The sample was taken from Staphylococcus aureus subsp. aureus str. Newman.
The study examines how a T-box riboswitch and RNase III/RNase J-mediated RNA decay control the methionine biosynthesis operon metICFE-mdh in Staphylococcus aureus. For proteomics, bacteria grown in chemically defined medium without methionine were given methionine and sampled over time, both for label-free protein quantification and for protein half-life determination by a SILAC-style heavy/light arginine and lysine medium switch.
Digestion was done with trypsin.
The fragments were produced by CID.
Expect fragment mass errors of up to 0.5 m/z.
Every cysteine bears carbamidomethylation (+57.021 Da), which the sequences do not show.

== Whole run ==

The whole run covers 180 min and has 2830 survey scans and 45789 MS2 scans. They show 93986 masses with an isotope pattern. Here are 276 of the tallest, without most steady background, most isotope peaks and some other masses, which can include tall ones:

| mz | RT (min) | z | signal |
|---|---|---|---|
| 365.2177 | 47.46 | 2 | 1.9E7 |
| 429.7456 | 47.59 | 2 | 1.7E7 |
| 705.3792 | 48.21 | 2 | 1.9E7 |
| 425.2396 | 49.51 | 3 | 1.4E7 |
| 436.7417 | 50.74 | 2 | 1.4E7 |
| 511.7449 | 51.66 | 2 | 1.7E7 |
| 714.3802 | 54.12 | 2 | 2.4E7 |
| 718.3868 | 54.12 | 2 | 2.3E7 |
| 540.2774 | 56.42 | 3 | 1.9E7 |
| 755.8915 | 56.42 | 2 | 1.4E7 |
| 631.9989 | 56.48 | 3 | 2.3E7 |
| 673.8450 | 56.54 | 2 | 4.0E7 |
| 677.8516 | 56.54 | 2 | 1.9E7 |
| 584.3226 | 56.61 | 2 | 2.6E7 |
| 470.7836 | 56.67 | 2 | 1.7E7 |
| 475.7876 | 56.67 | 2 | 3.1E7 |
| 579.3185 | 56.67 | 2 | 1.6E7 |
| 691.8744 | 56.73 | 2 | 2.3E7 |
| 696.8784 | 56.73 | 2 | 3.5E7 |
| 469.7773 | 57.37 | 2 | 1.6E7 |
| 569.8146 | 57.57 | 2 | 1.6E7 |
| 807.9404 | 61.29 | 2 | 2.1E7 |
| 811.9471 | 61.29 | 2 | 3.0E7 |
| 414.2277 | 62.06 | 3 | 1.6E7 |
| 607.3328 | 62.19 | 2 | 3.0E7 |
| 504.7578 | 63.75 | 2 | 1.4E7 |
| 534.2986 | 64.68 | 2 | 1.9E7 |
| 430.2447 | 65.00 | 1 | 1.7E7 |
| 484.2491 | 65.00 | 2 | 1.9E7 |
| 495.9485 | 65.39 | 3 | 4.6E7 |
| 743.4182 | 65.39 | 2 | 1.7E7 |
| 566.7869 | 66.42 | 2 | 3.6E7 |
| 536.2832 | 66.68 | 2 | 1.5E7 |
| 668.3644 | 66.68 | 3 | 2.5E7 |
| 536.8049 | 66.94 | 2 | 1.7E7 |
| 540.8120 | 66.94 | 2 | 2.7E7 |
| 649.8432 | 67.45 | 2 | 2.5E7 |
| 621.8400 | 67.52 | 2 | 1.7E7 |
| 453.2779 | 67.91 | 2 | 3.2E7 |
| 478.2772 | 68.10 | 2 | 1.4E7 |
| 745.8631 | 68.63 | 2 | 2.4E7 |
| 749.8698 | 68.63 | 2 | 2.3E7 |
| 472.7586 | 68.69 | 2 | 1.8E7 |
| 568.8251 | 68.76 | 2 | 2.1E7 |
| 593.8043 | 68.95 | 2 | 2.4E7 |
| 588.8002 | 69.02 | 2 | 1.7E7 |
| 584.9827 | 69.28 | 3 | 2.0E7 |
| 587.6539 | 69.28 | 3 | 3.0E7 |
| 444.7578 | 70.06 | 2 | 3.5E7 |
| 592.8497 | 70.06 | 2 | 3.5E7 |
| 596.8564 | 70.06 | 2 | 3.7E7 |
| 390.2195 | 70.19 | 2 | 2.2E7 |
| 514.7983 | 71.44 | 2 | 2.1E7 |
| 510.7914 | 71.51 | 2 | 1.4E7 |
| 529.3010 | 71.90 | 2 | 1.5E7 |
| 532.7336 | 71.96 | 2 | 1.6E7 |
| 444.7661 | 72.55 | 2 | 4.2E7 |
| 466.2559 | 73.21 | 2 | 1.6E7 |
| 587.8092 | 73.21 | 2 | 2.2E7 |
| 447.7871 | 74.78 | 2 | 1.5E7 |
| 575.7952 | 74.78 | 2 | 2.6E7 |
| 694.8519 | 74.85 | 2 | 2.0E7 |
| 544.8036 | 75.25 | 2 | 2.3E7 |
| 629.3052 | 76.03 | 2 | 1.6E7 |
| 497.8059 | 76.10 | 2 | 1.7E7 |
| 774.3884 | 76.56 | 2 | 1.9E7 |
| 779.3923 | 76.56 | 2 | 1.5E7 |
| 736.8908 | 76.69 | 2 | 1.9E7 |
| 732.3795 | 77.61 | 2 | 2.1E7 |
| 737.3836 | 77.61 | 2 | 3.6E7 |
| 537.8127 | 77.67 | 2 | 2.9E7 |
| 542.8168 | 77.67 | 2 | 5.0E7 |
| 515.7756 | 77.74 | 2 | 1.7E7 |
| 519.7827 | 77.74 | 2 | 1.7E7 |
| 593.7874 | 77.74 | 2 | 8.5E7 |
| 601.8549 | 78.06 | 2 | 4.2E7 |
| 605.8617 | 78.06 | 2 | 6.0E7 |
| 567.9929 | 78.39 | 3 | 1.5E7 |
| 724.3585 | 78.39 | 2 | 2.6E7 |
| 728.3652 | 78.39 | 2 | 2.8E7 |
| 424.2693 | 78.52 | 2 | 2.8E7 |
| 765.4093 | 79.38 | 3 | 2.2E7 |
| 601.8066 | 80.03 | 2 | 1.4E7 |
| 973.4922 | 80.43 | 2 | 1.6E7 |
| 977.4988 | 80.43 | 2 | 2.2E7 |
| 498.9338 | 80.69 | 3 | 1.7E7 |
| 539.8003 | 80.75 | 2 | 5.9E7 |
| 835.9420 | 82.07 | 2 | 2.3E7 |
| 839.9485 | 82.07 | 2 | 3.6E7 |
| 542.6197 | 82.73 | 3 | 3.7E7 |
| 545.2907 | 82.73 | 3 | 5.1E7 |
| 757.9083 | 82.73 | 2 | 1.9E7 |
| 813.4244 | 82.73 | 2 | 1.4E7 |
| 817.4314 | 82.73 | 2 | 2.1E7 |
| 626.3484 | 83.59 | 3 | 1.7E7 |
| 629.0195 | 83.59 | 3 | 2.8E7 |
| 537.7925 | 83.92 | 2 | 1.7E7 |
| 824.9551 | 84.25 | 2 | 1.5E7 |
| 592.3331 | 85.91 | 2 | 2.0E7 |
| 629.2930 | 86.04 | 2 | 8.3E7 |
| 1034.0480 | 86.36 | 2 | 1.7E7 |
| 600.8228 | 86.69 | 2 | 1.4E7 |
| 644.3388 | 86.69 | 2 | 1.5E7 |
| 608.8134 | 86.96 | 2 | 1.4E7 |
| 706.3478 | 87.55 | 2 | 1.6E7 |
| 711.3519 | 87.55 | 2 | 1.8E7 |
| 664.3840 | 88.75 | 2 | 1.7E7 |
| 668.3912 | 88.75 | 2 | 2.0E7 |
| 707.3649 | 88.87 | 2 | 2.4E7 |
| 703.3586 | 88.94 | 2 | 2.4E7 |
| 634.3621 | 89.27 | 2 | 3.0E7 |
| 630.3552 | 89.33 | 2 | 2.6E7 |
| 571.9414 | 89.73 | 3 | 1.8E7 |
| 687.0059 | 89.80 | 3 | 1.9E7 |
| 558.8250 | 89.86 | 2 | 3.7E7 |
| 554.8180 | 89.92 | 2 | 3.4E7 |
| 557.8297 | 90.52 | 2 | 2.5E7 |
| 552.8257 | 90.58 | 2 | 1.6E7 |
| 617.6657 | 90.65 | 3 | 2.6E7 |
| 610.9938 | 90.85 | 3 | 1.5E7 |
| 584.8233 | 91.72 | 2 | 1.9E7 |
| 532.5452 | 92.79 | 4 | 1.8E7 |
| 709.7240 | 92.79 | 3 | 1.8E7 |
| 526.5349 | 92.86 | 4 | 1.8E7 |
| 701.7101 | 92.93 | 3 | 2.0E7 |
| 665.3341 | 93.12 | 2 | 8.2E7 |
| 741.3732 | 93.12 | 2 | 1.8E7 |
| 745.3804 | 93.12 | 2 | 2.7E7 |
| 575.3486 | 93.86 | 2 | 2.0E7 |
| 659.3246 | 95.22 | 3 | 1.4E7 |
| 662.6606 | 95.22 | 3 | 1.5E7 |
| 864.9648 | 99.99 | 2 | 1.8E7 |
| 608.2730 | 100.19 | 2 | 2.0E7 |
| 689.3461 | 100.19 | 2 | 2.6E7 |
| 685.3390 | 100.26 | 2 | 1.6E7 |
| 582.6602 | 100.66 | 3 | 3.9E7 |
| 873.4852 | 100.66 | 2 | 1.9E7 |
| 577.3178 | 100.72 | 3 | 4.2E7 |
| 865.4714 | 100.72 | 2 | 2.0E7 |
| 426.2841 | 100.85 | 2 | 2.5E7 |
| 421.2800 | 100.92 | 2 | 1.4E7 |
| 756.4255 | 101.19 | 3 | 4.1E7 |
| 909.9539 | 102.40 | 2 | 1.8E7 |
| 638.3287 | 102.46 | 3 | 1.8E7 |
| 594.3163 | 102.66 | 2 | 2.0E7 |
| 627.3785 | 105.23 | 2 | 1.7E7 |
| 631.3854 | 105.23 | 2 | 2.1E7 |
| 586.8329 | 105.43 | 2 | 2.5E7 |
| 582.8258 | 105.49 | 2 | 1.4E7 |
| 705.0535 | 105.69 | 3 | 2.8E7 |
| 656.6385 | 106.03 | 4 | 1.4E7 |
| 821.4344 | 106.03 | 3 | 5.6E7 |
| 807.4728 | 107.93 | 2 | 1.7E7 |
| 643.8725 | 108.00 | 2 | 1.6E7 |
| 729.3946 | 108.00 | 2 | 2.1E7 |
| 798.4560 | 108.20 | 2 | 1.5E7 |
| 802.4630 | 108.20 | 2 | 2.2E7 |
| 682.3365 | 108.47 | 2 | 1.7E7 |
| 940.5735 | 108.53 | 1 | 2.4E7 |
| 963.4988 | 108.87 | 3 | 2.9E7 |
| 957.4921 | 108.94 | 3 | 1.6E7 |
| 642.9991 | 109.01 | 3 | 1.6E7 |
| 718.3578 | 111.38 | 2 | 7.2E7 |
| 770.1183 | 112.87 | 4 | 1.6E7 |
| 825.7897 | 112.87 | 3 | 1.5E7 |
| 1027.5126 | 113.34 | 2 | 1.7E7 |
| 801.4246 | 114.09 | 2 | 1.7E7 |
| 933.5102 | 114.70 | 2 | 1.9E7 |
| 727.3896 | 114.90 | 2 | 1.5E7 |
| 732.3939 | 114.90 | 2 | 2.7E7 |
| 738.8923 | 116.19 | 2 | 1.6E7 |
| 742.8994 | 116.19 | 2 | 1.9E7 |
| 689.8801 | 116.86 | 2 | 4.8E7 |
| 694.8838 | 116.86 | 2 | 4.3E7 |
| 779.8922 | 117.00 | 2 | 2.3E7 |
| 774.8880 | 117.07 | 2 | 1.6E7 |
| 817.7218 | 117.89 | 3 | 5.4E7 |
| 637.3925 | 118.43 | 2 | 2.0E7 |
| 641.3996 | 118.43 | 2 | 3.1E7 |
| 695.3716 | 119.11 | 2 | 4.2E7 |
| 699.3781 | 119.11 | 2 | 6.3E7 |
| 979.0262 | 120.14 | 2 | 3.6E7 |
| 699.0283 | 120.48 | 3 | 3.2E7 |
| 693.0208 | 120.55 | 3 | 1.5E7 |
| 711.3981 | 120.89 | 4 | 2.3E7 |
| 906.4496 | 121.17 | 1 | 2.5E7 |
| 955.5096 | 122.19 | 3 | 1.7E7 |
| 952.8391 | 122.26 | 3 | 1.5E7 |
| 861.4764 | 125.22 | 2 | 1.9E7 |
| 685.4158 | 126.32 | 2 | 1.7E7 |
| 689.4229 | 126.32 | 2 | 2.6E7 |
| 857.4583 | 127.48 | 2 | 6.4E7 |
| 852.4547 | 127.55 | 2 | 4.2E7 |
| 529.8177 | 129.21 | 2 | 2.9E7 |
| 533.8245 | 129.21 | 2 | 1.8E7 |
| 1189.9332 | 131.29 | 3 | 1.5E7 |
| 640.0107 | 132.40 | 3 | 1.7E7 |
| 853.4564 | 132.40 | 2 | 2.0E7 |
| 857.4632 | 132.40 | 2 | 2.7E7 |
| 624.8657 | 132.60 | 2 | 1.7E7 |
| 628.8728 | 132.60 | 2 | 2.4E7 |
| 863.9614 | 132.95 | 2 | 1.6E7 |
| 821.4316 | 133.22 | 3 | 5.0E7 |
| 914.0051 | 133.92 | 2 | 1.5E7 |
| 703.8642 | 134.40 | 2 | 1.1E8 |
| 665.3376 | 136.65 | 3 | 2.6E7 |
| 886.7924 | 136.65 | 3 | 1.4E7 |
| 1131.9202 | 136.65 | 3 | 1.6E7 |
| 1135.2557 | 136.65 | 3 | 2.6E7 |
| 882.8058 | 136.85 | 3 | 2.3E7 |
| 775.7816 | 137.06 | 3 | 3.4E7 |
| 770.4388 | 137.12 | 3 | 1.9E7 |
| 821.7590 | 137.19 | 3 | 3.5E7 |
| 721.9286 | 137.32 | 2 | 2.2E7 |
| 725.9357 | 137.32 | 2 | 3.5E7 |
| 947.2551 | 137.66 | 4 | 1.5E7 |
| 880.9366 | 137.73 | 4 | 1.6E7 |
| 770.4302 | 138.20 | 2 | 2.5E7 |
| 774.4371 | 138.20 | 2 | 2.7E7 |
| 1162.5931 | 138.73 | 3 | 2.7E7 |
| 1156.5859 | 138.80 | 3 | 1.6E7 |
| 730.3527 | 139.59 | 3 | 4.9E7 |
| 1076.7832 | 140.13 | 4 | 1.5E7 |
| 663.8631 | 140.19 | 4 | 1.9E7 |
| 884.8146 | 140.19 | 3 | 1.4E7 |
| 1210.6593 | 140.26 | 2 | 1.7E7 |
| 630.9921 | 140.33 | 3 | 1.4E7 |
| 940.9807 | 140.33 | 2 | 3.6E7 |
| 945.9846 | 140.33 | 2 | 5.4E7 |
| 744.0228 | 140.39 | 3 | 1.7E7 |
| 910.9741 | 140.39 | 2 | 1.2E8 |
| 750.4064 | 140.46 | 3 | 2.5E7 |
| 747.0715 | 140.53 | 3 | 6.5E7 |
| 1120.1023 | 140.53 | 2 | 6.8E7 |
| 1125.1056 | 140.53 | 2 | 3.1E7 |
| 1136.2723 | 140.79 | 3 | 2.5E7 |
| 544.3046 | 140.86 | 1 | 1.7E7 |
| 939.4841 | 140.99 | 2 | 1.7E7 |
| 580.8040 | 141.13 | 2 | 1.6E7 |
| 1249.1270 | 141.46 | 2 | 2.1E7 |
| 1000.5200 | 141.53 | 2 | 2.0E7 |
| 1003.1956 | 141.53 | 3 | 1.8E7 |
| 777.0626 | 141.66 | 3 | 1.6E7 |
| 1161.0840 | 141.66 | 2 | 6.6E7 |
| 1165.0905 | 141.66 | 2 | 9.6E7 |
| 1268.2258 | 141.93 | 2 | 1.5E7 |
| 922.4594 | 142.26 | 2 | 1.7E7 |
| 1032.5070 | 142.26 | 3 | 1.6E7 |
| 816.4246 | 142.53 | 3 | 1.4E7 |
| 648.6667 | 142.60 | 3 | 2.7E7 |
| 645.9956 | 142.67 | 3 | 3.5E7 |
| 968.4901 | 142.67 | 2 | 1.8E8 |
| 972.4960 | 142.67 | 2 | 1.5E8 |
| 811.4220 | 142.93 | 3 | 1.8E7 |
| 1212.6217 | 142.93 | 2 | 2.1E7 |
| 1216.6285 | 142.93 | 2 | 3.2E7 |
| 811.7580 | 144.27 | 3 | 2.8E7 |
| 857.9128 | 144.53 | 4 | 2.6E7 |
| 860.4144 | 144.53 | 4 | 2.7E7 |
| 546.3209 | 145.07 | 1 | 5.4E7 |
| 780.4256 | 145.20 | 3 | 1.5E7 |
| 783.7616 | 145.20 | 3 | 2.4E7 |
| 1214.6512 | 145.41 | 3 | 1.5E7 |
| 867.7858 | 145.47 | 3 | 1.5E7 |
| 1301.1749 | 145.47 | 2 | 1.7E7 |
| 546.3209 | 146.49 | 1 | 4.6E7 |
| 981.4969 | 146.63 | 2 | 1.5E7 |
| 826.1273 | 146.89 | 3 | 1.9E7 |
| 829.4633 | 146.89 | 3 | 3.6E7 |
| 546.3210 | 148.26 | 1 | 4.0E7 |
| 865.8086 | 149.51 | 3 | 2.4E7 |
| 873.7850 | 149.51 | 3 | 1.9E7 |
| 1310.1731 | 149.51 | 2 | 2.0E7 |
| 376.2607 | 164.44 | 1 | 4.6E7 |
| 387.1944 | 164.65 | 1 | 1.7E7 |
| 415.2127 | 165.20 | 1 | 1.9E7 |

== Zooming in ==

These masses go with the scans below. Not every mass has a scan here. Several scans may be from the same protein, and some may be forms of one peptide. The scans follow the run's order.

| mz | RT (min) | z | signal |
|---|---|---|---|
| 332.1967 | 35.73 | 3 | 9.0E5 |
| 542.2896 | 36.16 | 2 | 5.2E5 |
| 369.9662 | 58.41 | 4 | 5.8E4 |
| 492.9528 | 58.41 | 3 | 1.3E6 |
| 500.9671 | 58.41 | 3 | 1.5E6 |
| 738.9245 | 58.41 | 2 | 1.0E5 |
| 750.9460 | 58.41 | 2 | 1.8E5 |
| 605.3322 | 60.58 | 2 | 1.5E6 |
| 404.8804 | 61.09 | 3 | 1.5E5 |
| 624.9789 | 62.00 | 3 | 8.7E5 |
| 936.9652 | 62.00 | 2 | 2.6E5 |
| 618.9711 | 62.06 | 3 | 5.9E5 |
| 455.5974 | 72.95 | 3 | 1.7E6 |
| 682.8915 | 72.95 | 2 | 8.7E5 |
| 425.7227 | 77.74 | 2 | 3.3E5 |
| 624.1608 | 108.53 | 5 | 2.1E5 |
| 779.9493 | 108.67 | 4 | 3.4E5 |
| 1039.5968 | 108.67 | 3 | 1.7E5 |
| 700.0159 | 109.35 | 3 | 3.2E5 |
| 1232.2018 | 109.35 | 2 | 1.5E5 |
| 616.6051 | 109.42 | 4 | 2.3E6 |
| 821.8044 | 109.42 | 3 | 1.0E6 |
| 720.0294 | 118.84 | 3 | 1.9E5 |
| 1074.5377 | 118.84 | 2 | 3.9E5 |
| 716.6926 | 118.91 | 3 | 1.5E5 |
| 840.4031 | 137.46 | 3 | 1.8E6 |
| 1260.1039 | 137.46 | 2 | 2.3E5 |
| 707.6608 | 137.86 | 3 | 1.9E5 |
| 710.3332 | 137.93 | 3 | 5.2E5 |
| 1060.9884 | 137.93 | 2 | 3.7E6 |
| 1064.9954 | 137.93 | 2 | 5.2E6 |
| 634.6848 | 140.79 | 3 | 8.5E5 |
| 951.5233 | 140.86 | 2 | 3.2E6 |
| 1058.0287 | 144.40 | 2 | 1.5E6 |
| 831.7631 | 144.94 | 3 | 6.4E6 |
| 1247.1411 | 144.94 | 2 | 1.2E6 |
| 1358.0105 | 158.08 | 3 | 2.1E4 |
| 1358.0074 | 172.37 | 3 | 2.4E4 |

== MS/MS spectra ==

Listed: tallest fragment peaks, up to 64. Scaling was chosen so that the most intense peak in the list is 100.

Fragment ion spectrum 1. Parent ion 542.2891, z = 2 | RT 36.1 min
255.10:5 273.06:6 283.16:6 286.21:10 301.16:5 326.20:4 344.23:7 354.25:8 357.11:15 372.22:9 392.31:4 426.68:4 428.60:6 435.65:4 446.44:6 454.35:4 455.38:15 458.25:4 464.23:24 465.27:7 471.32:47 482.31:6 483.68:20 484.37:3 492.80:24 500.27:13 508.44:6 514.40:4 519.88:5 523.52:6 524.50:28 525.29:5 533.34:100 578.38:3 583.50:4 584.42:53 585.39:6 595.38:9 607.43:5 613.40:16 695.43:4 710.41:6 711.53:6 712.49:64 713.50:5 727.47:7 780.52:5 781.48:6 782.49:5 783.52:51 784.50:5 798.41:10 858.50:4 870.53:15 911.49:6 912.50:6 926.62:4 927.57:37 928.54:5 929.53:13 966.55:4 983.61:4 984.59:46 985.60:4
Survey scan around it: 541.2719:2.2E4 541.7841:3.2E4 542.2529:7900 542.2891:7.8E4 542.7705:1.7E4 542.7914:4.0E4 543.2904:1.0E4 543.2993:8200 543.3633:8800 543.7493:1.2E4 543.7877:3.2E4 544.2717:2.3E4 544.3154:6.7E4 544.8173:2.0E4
What it could be: {"VGGSAQINAMK[+8.0142]": "secure, 99%"}
From: ATP synthase subunit alpha (atpA, A6QIU9)
Peak identities:
precursor-H2O++ 533.34
y6 712.49
y5 584.42
y7 783.52
y4 471.32
y10 984.59
y9 927.57
y9++ 464.23
y10++ 492.80
b7 613.40
y9-H2O++ 455.38
y6++ or y3 357.11
y8 870.53
b6 500.27
b10 929.53
y2 286.21
b9 798.41
b5 372.22
b7-H2O 595.38
b5-H2O 354.25
a5 344.23
b8 727.47
b4-H2O 283.16
b6-H2O 482.31
b10-NH3 912.50
b8-NH3 710.41
b10-H2O 911.49
b9-NH3 781.48
b4 301.16
y9 isotope 928.54
b9-H2O 780.52
y6 isotope 713.50
y7 isotope 784.50
y7++ 392.31
y6-NH3 695.43
y10-H2O 966.55
y4-NH3 454.35
y10 isotope 985.60

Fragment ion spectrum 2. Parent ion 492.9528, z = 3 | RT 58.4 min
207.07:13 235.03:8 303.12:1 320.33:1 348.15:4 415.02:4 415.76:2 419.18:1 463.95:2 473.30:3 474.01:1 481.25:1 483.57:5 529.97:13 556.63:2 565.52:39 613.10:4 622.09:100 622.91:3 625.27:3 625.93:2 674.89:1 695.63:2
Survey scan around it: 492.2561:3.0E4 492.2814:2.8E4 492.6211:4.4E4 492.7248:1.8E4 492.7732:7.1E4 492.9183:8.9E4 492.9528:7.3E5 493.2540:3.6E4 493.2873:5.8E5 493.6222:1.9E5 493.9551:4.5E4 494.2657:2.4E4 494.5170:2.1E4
What it could be: {"SFLALDKENAIKK": "secure, 99%"}
From: Glutamyl-tRNA(Gln) amidotransferase subunit A (gatA, A6QIC8)
Peak identities:
y11++ 622.09
y10++ 565.52
y9++ 529.97
a2 207.07
b2 235.03
b3 348.15
y11+++ 415.02
y8++ 473.30
y12++ 695.63

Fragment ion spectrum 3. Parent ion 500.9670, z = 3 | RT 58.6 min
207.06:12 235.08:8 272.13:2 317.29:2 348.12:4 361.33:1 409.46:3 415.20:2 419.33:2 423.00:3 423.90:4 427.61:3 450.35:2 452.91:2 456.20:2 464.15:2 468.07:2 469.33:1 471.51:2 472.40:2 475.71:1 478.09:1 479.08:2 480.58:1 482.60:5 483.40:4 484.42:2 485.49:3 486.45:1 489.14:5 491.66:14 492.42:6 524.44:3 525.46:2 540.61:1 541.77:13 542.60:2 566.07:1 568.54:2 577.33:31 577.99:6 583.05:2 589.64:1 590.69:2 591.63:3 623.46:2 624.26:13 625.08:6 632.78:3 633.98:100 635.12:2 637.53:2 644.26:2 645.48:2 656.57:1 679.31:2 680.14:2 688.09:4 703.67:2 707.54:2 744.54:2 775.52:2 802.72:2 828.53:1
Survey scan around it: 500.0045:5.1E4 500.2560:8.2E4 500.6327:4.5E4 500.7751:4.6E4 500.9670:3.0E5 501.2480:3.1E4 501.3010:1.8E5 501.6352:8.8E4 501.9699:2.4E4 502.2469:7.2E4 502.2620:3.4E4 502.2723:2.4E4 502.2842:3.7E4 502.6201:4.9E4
Relative to scan 2, the neutral mass is about 24.04 Da heavier. Recurring here: scan 2's b2 and b3. Shifted by that mass, divided by the ion's charge: that scan's y8++ to 485.49, y9++ to 541.77, y10++ to 577.33, y11++ to 633.98.
What it could be: {"SFLALDK[+8.0142]ENAIK[+8.0142]K[+8.0142]": "secure, 99%"}
From: Glutamyl-tRNA(Gln) amidotransferase subunit A (gatA, A6QIC8)
Peak identities:
y11++ 633.98
y10++ 577.33
y9++ 541.77
a2 207.06
b2 235.08
b3 348.12
y8++ 485.49

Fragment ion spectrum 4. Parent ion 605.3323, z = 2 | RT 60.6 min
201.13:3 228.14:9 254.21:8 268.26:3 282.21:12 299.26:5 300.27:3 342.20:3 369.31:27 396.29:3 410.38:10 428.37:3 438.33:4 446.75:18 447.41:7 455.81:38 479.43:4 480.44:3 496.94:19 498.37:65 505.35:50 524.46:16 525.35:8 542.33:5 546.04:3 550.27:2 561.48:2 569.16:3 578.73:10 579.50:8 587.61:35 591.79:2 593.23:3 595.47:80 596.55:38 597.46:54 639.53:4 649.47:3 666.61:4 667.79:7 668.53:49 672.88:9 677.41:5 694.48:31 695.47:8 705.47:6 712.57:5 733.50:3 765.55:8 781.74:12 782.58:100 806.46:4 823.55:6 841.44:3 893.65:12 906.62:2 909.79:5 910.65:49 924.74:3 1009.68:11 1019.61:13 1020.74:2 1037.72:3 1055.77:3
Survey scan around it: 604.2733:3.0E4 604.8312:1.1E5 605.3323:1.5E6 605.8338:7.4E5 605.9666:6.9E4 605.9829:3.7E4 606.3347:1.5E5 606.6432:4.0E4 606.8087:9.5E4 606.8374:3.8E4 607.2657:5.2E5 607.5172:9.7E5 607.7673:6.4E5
What it could be: {"EAVQNAVETLK[+8.0142]": "secure, 99%"}
From: Glutamyl-tRNA(Gln) amidotransferase subunit A (gatA, A6QIC8)
Peak identities:
y7 782.58
b6-H2O 595.47
y4 498.37
y5 597.46
y9++ 505.35
y8 910.65
y6 668.53
y8++ 455.81
b7-H2O 694.48
y3 369.31
b5-H2O 524.46
b3-H2O 282.21
y8-NH3 893.65
y9 1009.68
b4-H2O 410.38
y7-NH3 765.55
b8-H2O 823.55
b5 542.33
b7 712.57
y5++ 299.26
y2 268.26
b2 201.13
b3 300.27
b8 841.44
b10 1055.77
b4 428.37
b10-H2O 1037.72

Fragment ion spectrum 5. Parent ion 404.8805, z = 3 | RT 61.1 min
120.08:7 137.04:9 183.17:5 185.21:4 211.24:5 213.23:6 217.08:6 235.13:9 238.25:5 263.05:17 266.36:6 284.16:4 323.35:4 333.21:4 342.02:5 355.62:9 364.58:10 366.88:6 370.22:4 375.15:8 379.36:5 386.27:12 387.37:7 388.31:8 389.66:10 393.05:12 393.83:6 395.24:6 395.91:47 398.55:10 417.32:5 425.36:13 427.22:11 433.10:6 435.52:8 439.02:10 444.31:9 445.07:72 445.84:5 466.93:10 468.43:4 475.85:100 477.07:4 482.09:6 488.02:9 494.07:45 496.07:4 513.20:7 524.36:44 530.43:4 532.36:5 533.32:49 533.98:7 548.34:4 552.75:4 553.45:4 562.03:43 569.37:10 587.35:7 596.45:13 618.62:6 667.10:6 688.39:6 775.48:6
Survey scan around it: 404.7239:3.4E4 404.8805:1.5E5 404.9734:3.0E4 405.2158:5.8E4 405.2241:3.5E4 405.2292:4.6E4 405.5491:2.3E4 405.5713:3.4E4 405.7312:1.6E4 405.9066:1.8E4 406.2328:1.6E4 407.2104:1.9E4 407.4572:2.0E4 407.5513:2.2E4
What it could be: {"FDTAINEFKK": "secure, 99%"}
From: ATP synthase subunit alpha (atpA, A6QIU9)
Peak identities:
y8++ 475.85
y9++ 533.32
b7++ 395.91
b2 263.05
y7++ 425.36
y8-H2O++ 466.93
y6++ 389.66
a2 235.13
b5 548.34
y5++ 333.21

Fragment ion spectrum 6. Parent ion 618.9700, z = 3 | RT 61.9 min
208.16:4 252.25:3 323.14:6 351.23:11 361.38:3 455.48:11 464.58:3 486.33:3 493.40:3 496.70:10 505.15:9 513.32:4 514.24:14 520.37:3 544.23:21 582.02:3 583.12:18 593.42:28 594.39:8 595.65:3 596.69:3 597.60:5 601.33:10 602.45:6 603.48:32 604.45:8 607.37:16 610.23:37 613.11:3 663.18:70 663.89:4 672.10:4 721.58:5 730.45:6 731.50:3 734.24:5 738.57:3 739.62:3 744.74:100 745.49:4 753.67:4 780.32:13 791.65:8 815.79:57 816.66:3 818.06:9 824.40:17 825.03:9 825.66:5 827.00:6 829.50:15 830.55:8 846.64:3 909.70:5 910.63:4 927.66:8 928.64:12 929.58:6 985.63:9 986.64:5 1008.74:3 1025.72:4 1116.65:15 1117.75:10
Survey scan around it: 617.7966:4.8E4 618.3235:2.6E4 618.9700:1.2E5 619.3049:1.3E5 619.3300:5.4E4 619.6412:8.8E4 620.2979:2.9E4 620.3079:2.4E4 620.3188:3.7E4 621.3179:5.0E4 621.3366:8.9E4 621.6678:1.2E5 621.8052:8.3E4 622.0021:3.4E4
What it could be: {"QPAAYCGVVGMKPTYGR": "secure, 99%"}
From: Glutamyl-tRNA(Gln) amidotransferase subunit A (gatA, A6QIC8)
Peak identities:
y13++ 744.74
y12++ 663.18
y15++ 815.79
y5 593.42
y15+++ 544.23
y11++ 583.12
b5-NH3 514.24
y14++ 780.32
b4-NH3 351.23
y8++ 455.48
y9++ 505.15
y5 isotope 594.39
y6 721.58
b5-H2O 513.32
b2-H2O 208.16
y6++ 361.38

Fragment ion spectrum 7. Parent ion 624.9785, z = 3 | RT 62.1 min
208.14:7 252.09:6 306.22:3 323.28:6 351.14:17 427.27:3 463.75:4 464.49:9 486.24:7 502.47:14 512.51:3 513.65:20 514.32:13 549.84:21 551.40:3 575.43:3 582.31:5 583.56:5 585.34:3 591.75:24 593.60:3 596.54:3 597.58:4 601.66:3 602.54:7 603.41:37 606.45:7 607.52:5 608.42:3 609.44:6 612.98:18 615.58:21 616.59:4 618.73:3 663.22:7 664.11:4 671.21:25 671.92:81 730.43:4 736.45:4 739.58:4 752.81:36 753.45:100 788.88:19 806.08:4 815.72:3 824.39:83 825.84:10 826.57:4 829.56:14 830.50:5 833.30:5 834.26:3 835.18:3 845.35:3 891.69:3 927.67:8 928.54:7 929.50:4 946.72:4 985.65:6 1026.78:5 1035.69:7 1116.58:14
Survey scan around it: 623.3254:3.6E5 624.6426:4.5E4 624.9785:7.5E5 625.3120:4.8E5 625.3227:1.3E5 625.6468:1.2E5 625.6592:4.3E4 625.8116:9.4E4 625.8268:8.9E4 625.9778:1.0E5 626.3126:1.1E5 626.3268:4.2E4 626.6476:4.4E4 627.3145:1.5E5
Compared with scan 6, this peptide measures about 18.03 Da heavier. Moved by the same mass, divided by the ion's charge: scan 6's y6 to 739.58, y8++ to 464.49, y11++ to 591.75, y12++ to 671.92, y13++ to 753.45.
What it could be: {"QPAAYCGVVGMK[+8.0142]PTYGR[+10.0083]": "secure, 99%"}
From: Glutamyl-tRNA(Gln) amidotransferase subunit A (gatA, A6QIC8)
Peak identities:
y13++ 753.45
y15++ 824.39
y12++ 671.92
y5 603.41
y11++ 591.75
y9++ 513.65
y14++ 788.88
b4-NH3 351.14
b10++ 502.47
b11-H2O 1116.58
y8++ 464.49
y8 927.67
b2-H2O 208.14
y6 739.58
y5-H2O 585.34

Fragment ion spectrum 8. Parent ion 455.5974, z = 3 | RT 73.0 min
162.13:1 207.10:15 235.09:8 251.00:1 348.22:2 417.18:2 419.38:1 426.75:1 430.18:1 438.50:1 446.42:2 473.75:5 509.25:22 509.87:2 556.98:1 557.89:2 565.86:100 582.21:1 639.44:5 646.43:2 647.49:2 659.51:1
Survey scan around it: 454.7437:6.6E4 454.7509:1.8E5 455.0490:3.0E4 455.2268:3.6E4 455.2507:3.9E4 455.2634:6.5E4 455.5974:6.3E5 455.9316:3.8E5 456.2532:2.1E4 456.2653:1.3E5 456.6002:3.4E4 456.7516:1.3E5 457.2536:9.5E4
Against scan 3, the neutral mass is about 136.11 Da lighter. Recurring here: that scan's b2 and b3. Shifted by that mass, divided by the ion's charge: scan 3's y9++ to 473.75 (y8++ here), y10++ to 509.25 (y9++ here), y11++ to 565.86 (y10++ here).
What it could be: {"SFLALDK[+8.0142]ENAIK[+8.0142]": "secure, 99%"}
From: Glutamyl-tRNA(Gln) amidotransferase subunit A (gatA, A6QIC8)
Peak identities:
y10++ 565.86
y9++ 509.25
a2 207.10
b2 235.09
y8++ 473.75
y11++ 639.44
b3 348.22
b6 647.49

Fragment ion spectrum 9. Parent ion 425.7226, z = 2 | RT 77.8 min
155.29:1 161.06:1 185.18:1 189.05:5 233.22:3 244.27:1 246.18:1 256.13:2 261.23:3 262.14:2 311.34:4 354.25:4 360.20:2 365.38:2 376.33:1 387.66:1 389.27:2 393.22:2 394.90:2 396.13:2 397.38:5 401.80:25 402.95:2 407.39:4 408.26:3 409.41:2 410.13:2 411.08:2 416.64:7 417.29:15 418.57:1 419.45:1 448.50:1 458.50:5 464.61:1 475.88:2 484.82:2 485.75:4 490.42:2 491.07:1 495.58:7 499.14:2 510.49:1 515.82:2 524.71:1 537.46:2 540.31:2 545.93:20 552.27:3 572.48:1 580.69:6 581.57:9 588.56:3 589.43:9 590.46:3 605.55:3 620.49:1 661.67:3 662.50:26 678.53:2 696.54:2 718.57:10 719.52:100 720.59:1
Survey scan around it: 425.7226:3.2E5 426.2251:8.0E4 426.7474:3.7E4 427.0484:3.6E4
What it could be: {"MGGFFGVK[+8.0142]": "secure, 99%"}
From: Glutamyl-aminopeptidase (NWMN_1638, A0A0H3KH34)
Peak identities:
y7 719.52
y6 662.50
y4 458.50
b2 189.05
y3 311.34
y5 605.55
y5-NH3 588.56
b7 696.54
y7 isotope 720.59

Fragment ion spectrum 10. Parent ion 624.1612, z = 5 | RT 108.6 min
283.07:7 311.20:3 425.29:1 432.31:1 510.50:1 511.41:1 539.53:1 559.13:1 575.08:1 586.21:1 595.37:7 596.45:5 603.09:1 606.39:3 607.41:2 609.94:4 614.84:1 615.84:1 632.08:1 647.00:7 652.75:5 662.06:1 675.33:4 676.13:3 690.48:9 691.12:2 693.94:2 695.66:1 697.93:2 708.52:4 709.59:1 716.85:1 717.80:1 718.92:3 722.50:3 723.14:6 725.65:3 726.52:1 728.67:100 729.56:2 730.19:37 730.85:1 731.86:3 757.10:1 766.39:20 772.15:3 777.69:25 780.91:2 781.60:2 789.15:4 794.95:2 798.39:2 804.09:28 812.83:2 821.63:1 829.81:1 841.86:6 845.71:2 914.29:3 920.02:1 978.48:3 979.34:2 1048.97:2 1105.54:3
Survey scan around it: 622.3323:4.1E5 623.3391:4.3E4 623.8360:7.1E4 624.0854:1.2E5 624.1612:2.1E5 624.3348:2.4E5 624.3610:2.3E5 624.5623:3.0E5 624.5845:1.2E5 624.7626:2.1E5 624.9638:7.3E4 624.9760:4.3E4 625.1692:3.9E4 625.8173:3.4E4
What it could be: {"TVEVLKQDQNKPLPVEHQVLIIYALTK": "probable, 90%"}
From: ATP synthase subunit alpha (atpA, A6QIU9)
Peak identities:
b19+++ 728.67
b21+++ or y14-NH3++ 804.09
b20+++ 766.39
y6-H2O 690.48
y5 595.37
y6 708.52
b17++ 978.48
y6 isotope 709.59

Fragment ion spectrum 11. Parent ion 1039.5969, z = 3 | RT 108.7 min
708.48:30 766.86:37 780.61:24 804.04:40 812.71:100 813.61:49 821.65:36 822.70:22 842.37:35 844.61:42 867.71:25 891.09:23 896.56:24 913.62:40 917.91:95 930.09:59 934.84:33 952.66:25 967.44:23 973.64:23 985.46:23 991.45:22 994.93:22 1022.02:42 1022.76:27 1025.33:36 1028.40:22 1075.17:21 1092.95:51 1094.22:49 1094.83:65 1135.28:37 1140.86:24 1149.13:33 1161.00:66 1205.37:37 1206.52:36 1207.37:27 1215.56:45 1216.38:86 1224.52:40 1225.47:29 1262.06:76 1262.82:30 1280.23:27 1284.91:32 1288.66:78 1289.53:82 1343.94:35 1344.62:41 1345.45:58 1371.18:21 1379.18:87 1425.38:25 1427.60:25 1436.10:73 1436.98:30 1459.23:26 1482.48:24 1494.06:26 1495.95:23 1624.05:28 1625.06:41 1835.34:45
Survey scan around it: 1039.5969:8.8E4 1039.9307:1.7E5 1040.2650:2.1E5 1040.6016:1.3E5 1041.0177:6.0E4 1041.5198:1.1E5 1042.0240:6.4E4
What it could be: {"TVEVLKQDQNKPLPVEHQVLIIYALTK": "secure, 99%"}
From: ATP synthase subunit alpha (atpA, A6QIU9)
Peak identities:
y14++ 812.71
y16++ 917.91
b24++ 1379.18
y22++ 1288.66
b22++ 1262.06
y24+++ 930.09
y23++ 1344.62
y21++ 1224.52
b8 913.62
b21++ 1205.37
y7 821.65
y8 934.84
b20++ 1149.13
y6 708.48
y14 1624.05
y25++ 1459.23
b13 1494.06
y12 1427.60
b8-NH3 896.56
b7-H2O 780.61
y7 isotope 822.70

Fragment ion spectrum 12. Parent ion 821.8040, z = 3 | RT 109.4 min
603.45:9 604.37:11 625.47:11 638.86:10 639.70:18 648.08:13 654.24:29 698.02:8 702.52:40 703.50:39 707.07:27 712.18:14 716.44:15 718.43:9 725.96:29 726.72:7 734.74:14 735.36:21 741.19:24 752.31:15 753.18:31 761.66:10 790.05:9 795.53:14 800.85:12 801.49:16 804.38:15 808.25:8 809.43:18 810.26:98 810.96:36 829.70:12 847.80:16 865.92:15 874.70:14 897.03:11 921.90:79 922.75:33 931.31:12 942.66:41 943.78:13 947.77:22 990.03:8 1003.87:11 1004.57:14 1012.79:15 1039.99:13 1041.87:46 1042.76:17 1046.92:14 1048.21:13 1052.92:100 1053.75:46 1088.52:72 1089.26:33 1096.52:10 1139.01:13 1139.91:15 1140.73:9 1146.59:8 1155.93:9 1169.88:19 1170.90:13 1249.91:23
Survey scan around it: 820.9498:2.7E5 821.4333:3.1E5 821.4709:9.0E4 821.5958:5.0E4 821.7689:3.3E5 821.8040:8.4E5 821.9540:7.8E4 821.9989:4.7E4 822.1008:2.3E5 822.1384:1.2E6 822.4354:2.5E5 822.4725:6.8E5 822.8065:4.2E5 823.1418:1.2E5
What it could be: {"QDQNK[+8.0142]PLPVEHQVLIIYALTK[+8.0142]": "secure, 99%"}
From: ATP synthase subunit alpha (atpA, A6QIU9)
Peak identities:
y16++ 921.90
y9 1041.87
y8 942.66
y11++ 654.24
y10 1169.88
y9 isotope 1042.76
y6 716.44
b17++ 1012.79
b12++ 712.18
b15++ 874.70
y18++ 1046.92
b11++ 648.08
y10 isotope 1170.90
b18++ 1048.21
y8 isotope 943.78
y7 829.70
b16++ 931.31
b5-H2O 604.37
b13++ 761.66
y5 603.45
y17++ 990.03

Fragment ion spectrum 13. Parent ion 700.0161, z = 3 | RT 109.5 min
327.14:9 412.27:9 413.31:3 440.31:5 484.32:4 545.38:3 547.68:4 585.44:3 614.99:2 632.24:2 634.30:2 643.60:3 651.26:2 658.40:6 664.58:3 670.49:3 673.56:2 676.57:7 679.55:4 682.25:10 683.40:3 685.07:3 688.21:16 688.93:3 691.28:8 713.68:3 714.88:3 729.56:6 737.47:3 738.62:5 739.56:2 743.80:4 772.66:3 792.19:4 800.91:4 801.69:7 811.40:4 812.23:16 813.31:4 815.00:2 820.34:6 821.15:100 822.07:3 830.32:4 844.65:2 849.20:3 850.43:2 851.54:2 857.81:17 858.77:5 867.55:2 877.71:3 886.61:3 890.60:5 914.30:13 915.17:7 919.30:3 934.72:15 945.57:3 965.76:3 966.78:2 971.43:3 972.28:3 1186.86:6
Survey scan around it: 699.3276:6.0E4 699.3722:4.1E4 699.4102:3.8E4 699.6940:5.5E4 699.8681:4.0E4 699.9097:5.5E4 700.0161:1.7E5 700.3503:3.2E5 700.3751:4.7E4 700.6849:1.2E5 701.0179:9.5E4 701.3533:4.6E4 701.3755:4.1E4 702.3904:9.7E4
What it could be: {"ETGGLPDAEK[+8.0142]FDTAINEFK[+8.0142]": "secure, 99%"}
From: ATP synthase subunit alpha (atpA, A6QIU9)
Peak identities:
y14++ 821.15
y17++ 934.72
b4-H2O 327.14
y5 658.40
y6 729.56
y11++ 679.55
y8 945.57
y15++ 877.71
y4 545.38

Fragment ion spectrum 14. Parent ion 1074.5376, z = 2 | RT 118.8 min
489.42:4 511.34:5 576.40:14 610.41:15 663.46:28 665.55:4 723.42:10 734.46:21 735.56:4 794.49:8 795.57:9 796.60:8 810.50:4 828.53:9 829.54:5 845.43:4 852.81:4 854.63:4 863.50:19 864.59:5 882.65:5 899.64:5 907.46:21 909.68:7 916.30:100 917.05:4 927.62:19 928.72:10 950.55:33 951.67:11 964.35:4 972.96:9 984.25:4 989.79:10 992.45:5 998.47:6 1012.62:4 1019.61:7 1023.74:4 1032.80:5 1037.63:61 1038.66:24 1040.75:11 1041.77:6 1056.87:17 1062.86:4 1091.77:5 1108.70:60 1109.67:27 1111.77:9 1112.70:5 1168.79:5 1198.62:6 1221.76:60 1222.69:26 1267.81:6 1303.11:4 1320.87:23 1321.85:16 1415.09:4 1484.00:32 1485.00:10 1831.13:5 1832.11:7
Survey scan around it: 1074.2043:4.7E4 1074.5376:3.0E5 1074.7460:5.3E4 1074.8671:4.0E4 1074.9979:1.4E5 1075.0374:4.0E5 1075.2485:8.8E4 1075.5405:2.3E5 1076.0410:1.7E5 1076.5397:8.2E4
What it could be: {"FGIPSYYVIASSEASSNLSR": "secure, 99%"}
From: Glutamyl-tRNA(Gln) amidotransferase subunit A (gatA, A6QIC8)
Peak identities:
y17++ 916.30
y10 1037.63
y11 1108.70
y12 1221.76
y9 950.55
y14 1484.00
y6 663.46
y11 isotope 1109.67
y12 isotope 1222.69
y10 isotope 1038.66
y13 1320.87
y7 734.46
y8 863.50
b8 927.62
y13 isotope 1321.85
y5 576.40
b9 1040.75
y9 isotope 951.67
b8 isotope 928.72
y14 isotope 1485.00
y18++ 972.96
b10 1111.77
b7 828.53
b8-H2O 909.68
y10-H2O 1019.61
y17 isotope 1832.11
b11 1198.62
b12-H2O 1267.81
b9 isotope 1041.77
b10 isotope 1112.70
y11-NH3 1091.77
y17 1831.13
b7 isotope 829.54
y8 isotope 864.59
a8 899.64
y7 isotope 735.56
y4 489.42
b6 665.55
a9 1012.62
b7-H2O 810.50

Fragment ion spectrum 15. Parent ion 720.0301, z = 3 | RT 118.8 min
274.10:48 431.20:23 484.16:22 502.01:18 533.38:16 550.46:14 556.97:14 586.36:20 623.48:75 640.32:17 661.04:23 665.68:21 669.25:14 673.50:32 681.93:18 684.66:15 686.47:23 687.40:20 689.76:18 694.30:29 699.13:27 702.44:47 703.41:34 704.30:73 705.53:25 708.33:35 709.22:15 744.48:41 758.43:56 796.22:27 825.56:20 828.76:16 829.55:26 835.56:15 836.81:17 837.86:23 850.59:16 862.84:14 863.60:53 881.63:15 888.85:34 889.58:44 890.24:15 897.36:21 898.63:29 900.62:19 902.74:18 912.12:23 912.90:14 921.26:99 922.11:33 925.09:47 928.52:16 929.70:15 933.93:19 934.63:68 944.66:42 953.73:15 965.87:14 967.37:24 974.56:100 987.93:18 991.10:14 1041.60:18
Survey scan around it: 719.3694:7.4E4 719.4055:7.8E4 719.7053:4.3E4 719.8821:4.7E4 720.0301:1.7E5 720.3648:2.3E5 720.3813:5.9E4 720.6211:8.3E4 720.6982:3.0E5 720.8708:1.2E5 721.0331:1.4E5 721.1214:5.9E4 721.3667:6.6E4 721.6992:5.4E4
What it could be: {"FGIPSYYVIASSEASSNLSR[+10.0083]": "outside chance, 30%"}
From: Glutamyl-tRNA(Gln) amidotransferase subunit A (gatA, A6QIC8), if the peptide is right
Peak identities:
y17++ 921.26
y7 744.48
b13++ 708.33
y6 673.50
b5-H2O 484.16
y5 586.36

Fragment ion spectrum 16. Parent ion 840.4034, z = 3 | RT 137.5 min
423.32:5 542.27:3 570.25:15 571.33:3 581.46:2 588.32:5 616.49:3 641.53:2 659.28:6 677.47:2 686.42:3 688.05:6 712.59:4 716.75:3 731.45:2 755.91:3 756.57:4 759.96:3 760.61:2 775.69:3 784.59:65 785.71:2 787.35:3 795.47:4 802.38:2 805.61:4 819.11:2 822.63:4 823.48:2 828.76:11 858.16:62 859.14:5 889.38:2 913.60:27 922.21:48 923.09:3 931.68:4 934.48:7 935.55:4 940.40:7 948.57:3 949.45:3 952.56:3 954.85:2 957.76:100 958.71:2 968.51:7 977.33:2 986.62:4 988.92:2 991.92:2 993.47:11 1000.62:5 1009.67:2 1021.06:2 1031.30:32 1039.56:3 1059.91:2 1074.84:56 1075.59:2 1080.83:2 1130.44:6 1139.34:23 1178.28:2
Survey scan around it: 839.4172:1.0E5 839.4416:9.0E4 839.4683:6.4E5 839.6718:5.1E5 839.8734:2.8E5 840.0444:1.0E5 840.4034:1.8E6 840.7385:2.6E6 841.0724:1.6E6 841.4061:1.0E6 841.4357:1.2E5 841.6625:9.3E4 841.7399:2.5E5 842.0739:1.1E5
What it could be: {"ELESFAQFGSDLDEFTASKLER": "probable, 90%"}
From: ATP synthase subunit alpha (atpA, A6QIU9)
Peak identities:
y17++ 957.76
y14++ 784.59
y15++ 858.16
y19++ 1074.84
y16++ 922.21
y18++ 1031.30
y20++ 1139.34
b6-H2O 659.28
y13++ 755.91
b8 952.56

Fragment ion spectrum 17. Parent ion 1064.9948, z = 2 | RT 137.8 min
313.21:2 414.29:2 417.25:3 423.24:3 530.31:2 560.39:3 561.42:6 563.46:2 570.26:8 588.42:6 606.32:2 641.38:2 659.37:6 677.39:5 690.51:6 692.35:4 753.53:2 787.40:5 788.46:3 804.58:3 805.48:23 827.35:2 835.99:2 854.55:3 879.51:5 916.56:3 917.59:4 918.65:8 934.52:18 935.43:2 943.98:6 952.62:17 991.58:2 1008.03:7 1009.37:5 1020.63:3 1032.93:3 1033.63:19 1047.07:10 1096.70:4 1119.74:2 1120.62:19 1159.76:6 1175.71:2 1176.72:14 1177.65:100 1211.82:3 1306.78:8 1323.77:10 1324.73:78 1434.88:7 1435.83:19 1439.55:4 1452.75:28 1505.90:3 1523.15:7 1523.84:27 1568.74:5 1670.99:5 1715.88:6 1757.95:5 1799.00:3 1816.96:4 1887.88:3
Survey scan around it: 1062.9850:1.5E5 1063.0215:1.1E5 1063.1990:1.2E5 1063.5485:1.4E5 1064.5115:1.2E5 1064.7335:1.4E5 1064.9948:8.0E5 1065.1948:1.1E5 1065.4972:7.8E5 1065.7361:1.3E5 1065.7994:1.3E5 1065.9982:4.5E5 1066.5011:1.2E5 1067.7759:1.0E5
Relative to scan 16, the neutral mass is about 390.21 Da lighter. The peaks in common include that scan's b8. Shifted by that mass, divided by the ion's charge: scan 16's y18++ to 835.99 (y15++ here), y19++ to 879.51 (y16++ here), y20++ to 943.98 (y17++ here).
What it could be: {"ELESFAQFGSDLDEFTASK[+8.0142]": "secure, 99%"}
From: ATP synthase subunit alpha (atpA, A6QIU9)
Peak identities:
y11 1177.65
y12 1324.73
y13 1452.75
y14 1523.84
y7 or b7 805.48
y13-NH3 1435.83
y9 1033.63
y10 1120.62
b8-H2O 934.52
b8 952.62
y8 918.65
y13-H2O 1434.88
b15 1715.88
b6-H2O 659.37
y5 561.42
y6 690.51
y11-H2O 1159.76
y17++ 943.98
b5-H2O 588.42
y16 1757.95
y16++ 879.51
y15 1670.99
b14 1568.74
b6 677.39
b16 1816.96
b10 1096.70
b16-H2O 1799.00
b17 1887.88
y14-H2O 1505.90
y4 414.29
b5 606.32
y3 313.21
b9-H2O 991.58
y15++ 835.99

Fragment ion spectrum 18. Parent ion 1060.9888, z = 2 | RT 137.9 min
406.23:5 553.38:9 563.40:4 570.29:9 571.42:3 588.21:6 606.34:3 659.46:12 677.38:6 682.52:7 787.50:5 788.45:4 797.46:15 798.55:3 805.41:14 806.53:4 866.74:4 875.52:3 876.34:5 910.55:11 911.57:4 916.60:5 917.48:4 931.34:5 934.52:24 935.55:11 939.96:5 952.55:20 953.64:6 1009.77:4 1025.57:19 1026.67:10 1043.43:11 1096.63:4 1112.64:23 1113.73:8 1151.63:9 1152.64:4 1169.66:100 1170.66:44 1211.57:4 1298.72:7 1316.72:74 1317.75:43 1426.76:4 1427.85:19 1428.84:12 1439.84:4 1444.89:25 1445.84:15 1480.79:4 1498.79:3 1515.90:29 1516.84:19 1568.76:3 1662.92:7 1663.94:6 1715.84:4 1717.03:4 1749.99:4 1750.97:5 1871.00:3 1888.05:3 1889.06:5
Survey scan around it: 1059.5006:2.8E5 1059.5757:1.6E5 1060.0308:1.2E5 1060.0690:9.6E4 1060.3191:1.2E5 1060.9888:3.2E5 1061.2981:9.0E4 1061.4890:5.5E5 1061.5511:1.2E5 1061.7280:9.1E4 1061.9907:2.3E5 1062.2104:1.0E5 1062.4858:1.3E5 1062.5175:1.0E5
Relative to scan 17, this peptide measures about 8.01 Da lighter. Shared peaks include scan 17's b5, b6, b8, b10, b14, b15 and b17. Moved by the same mass: scan 17's y4 to 406.23, y5 to 553.38, y6 to 682.52, y8 to 910.55, y9 to 1025.57.
What it could be: {"ELESFAQFGSDLDEFTASK": "secure, 99%"}
From: ATP synthase subunit alpha (atpA, A6QIU9)
Peak identities:
y11 1169.66
y12 1316.72
y11 isotope 1170.66
y12 isotope 1317.75
y14 1515.90
y13 1444.89
b8-H2O 934.52
y10 1112.64
b8 952.55
y14 isotope 1516.84
y9 1025.57
y13 isotope 1445.84
y7 797.46
b7 805.41
b6-H2O 659.46
y8 910.55
y9 isotope 1026.67
y11-H2O 1151.63
y5 553.38
y10 isotope 1113.73
y6 682.52
y15 1662.92
y12-H2O 1298.72
y15 isotope 1663.94
b8 isotope 953.64
b6 677.38
b7-H2O 787.50
y4 406.23
y17++ 939.96
b15 isotope 1717.03
b11 1211.57
y13-H2O 1426.76
b13 1439.84
b7 isotope 806.53
b10 1096.63
y16 1749.99
y8 isotope 911.57
b15 1715.84
b5 606.34
b14 1568.76
b17 1888.05
y7 isotope 798.55
b17-NH3 1871.00
y16++ 875.52
y14-NH3 1498.79

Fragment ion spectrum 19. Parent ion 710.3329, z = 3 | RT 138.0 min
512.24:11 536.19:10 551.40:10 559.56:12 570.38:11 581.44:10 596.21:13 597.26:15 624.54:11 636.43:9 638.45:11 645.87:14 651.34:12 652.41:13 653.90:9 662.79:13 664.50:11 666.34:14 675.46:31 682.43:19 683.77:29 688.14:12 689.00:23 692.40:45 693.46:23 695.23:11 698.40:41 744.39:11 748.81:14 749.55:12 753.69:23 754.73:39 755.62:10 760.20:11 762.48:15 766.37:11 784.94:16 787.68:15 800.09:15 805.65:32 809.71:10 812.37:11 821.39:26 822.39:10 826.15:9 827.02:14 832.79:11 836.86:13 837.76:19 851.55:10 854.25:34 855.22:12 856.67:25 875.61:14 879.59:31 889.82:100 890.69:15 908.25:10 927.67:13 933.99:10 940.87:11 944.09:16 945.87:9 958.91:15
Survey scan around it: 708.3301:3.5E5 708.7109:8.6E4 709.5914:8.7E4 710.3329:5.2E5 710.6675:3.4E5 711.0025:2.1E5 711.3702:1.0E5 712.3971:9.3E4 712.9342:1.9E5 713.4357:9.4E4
What it could be: unidentified

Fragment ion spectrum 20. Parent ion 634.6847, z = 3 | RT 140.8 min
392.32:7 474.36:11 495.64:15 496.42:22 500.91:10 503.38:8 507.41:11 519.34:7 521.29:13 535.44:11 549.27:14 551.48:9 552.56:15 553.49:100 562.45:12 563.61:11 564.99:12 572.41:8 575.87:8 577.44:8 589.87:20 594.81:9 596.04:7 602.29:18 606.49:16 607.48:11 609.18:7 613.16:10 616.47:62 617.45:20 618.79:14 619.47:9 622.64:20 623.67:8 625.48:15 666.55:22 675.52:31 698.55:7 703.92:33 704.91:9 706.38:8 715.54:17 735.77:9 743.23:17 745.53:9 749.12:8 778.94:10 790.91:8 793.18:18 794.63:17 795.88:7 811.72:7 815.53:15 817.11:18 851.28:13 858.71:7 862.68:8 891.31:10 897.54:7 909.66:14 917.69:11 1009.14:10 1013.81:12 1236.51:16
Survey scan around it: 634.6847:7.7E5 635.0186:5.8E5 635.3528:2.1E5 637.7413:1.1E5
What it could be: {"FGLVAFASSLDQIGPLTR[+10.0083]": "probable, 90%"}
From: Glutamyl-tRNA(Gln) amidotransferase subunit A (gatA, A6QIC8)
Peak identities:
y5 553.49
b14++ 703.92
b13++ 675.52
y6 666.55
y4 496.42
y15++ 793.18
y7 794.63
y8 909.66
y5-H2O 535.44

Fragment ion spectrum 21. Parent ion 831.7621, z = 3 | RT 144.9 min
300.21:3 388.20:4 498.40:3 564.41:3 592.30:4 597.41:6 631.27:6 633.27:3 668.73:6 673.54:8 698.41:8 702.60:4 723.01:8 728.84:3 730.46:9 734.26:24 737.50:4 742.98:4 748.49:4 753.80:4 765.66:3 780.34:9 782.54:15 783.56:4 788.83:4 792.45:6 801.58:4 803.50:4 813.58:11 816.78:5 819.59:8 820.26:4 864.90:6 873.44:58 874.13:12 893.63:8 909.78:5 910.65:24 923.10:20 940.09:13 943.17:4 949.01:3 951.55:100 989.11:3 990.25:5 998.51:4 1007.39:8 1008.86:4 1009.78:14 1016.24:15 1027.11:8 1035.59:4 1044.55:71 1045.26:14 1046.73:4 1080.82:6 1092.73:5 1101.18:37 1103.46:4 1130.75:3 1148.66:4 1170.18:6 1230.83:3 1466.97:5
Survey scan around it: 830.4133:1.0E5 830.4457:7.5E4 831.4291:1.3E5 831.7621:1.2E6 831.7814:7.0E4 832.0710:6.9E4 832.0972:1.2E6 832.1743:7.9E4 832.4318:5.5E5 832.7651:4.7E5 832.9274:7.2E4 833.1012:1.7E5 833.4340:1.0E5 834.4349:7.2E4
Relative to scan 4, the neutral mass is about 1283.61 Da heavier. The peaks in common include that scan's y4, y7, y8 and y9.
What it could be: {"EYLGEGVADDVK[+8.0142]EAVQNAVETLK[+8.0142]": "secure, 99%"}
From: Glutamyl-tRNA(Gln) amidotransferase subunit A (gatA, A6QIC8)
Peak identities:
y18++ 951.55
y20++ 1044.55
y16++ 873.44
y21++ 1101.18
y8 910.65
b14-H2O++ 734.26
y17++ 923.10
y19++ 1016.24
y7 782.54
y9 1009.78
b18-H2O++ 940.09
b7-H2O 730.46
y14++ 780.34
y19-H2O++ 1007.39
y12++ 673.54
y13++ 723.01
b8 819.59
y8-NH3 893.63
y10 1080.82
b22++ 1170.18
b14++ 742.98
b11 1148.66
b5 592.30
b7 748.49
b8-H2O 801.58
a5 564.41
b11-H2O 1130.75
y4 498.40
y7-NH3 765.66

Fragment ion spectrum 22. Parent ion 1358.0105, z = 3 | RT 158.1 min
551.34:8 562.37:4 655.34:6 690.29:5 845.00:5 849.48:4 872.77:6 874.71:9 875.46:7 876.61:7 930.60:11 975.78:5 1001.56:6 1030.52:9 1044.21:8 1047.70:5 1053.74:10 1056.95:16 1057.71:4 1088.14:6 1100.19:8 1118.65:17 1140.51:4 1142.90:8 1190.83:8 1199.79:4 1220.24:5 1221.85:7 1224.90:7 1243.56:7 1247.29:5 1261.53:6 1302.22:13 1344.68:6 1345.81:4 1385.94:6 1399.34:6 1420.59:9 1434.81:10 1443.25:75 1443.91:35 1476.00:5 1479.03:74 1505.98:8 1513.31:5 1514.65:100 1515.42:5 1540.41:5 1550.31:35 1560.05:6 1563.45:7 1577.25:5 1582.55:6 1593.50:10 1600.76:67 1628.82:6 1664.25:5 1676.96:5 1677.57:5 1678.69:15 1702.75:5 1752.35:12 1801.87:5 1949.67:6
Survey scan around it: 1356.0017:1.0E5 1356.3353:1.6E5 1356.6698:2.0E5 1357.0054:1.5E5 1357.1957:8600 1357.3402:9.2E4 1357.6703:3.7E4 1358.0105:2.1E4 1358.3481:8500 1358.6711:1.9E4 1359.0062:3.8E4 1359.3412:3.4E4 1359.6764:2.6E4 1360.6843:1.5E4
What it could be: {"QEHGLDMIVIDYLQLIQGSGSRASDNRQQEVSEISR": "outside chance, 30%", "ASAEMIDPDVAFVVDCSPANDVKGNQPLSGELGKGTLIR at M+1": "outside chance, 15%"}
Peak identities, taking the likeliest candidate:
y14-H2O 1600.76
b10-H2O 1118.65
y8-NH3 930.60
b28++ 1563.45
b35++ 1949.67
y6 690.29

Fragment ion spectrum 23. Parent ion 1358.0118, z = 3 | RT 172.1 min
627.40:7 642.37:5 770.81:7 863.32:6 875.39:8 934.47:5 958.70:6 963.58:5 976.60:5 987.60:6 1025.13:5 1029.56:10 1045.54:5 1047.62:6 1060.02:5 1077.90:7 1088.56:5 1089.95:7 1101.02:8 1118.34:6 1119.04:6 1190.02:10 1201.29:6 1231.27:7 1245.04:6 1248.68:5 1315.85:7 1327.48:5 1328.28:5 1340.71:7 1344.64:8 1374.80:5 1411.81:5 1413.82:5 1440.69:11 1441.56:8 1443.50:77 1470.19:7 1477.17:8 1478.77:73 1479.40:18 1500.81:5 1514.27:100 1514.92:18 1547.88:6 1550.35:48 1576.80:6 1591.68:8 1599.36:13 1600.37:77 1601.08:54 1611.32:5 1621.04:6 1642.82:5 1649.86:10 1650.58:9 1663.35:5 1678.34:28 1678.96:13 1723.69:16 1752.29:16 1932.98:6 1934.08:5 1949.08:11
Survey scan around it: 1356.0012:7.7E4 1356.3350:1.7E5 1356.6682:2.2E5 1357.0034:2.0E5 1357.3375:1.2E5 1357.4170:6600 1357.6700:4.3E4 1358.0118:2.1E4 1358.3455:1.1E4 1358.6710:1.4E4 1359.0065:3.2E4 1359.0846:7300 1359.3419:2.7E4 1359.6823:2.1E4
What it could be: unassigned

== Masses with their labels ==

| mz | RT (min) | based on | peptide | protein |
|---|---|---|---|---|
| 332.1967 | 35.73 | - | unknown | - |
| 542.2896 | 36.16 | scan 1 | VGGSAQINAMK[+8.0142] | atpA |
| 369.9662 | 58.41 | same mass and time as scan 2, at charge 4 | SFLALDKENAIKK | gatA |
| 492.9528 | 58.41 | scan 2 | SFLALDKENAIKK | gatA |
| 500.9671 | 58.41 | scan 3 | SFLALDK[+8.0142]ENAIK[+8.0142]K[+8.0142] | gatA |
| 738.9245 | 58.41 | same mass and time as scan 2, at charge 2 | SFLALDKENAIKK | gatA |
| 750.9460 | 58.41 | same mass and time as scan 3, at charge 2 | SFLALDK[+8.0142]ENAIK[+8.0142]K[+8.0142] | gatA |
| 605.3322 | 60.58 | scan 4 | EAVQNAVETLK[+8.0142] | gatA |
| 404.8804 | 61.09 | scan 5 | FDTAINEFKK | atpA |
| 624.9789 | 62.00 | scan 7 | QPAAYCGVVGMK[+8.0142]PTYGR[+10.0083] | gatA |
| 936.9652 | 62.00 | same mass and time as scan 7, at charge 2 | QPAAYCGVVGMK[+8.0142]PTYGR[+10.0083] | gatA |
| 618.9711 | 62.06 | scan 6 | QPAAYCGVVGMKPTYGR | gatA |
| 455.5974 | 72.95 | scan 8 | SFLALDK[+8.0142]ENAIK[+8.0142] | gatA |
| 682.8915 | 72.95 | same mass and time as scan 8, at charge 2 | SFLALDK[+8.0142]ENAIK[+8.0142] | gatA |
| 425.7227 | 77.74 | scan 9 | MGGFFGVK[+8.0142] | Glutamyl-aminopeptidase (A0A0H3KH34) |
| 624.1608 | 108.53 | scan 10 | TVEVLKQDQNKPLPVEHQVLIIYALTK | atpA |
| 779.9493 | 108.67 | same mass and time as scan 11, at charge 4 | TVEVLKQDQNKPLPVEHQVLIIYALTK | atpA |
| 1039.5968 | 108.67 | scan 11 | TVEVLKQDQNKPLPVEHQVLIIYALTK | atpA |
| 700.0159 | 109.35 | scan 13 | ETGGLPDAEK[+8.0142]FDTAINEFK[+8.0142] | atpA |
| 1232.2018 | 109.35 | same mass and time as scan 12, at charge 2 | QDQNK[+8.0142]PLPVEHQVLIIYALTK[+8.0142] | atpA |
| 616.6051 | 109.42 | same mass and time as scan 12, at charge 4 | QDQNK[+8.0142]PLPVEHQVLIIYALTK[+8.0142] | atpA |
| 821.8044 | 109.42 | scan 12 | QDQNK[+8.0142]PLPVEHQVLIIYALTK[+8.0142] | atpA |
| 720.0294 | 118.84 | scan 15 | FGIPSYYVIASSEASSNLSR[+10.0083] (only a guess) | gatA, if the peptide is right |
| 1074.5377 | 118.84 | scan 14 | FGIPSYYVIASSEASSNLSR | gatA |
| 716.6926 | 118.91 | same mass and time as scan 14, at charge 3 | FGIPSYYVIASSEASSNLSR | gatA |
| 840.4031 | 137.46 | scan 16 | ELESFAQFGSDLDEFTASKLER | atpA |
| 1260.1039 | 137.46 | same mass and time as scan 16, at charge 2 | ELESFAQFGSDLDEFTASKLER | atpA |
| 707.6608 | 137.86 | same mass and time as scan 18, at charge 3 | ELESFAQFGSDLDEFTASK | atpA |
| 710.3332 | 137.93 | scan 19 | unknown | - |
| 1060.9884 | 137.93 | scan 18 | ELESFAQFGSDLDEFTASK | atpA |
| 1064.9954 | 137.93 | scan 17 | ELESFAQFGSDLDEFTASK[+8.0142] | atpA |
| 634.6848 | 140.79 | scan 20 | FGLVAFASSLDQIGPLTR[+10.0083] | gatA |
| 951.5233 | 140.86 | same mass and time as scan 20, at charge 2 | FGLVAFASSLDQIGPLTR[+10.0083] | gatA |
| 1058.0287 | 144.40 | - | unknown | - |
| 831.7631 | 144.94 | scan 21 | EYLGEGVADDVK[+8.0142]EAVQNAVETLK[+8.0142] | gatA |
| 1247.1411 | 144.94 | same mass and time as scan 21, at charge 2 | EYLGEGVADDVK[+8.0142]EAVQNAVETLK[+8.0142] | gatA |
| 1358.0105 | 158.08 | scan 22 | QEHGLDMIVIDYLQLIQGSGSRASDNRQQEVSEISR (only a guess) | - |
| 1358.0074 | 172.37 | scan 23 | unknown | - |

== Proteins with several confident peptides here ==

- Scans 1, 5, 10, 11, 12, 13, 16, 17 and 18: 7 peptides of ATP synthase subunit alpha (atpA, A6QIU9). These scans cover residues 366-376, 391-412, 416-442 and 477-496 of its 502 residues.
- Scans 2, 3, 4, 6, 7, 8, 14, 20 and 21: 7 peptides of Glutamyl-tRNA(Gln) amidotransferase subunit A (gatA, A6QIC8). These scans cover residues 42-54, 181-197, 201-218, 266-288 and 304-323 of its 485 residues. Scan 15 may belong here too.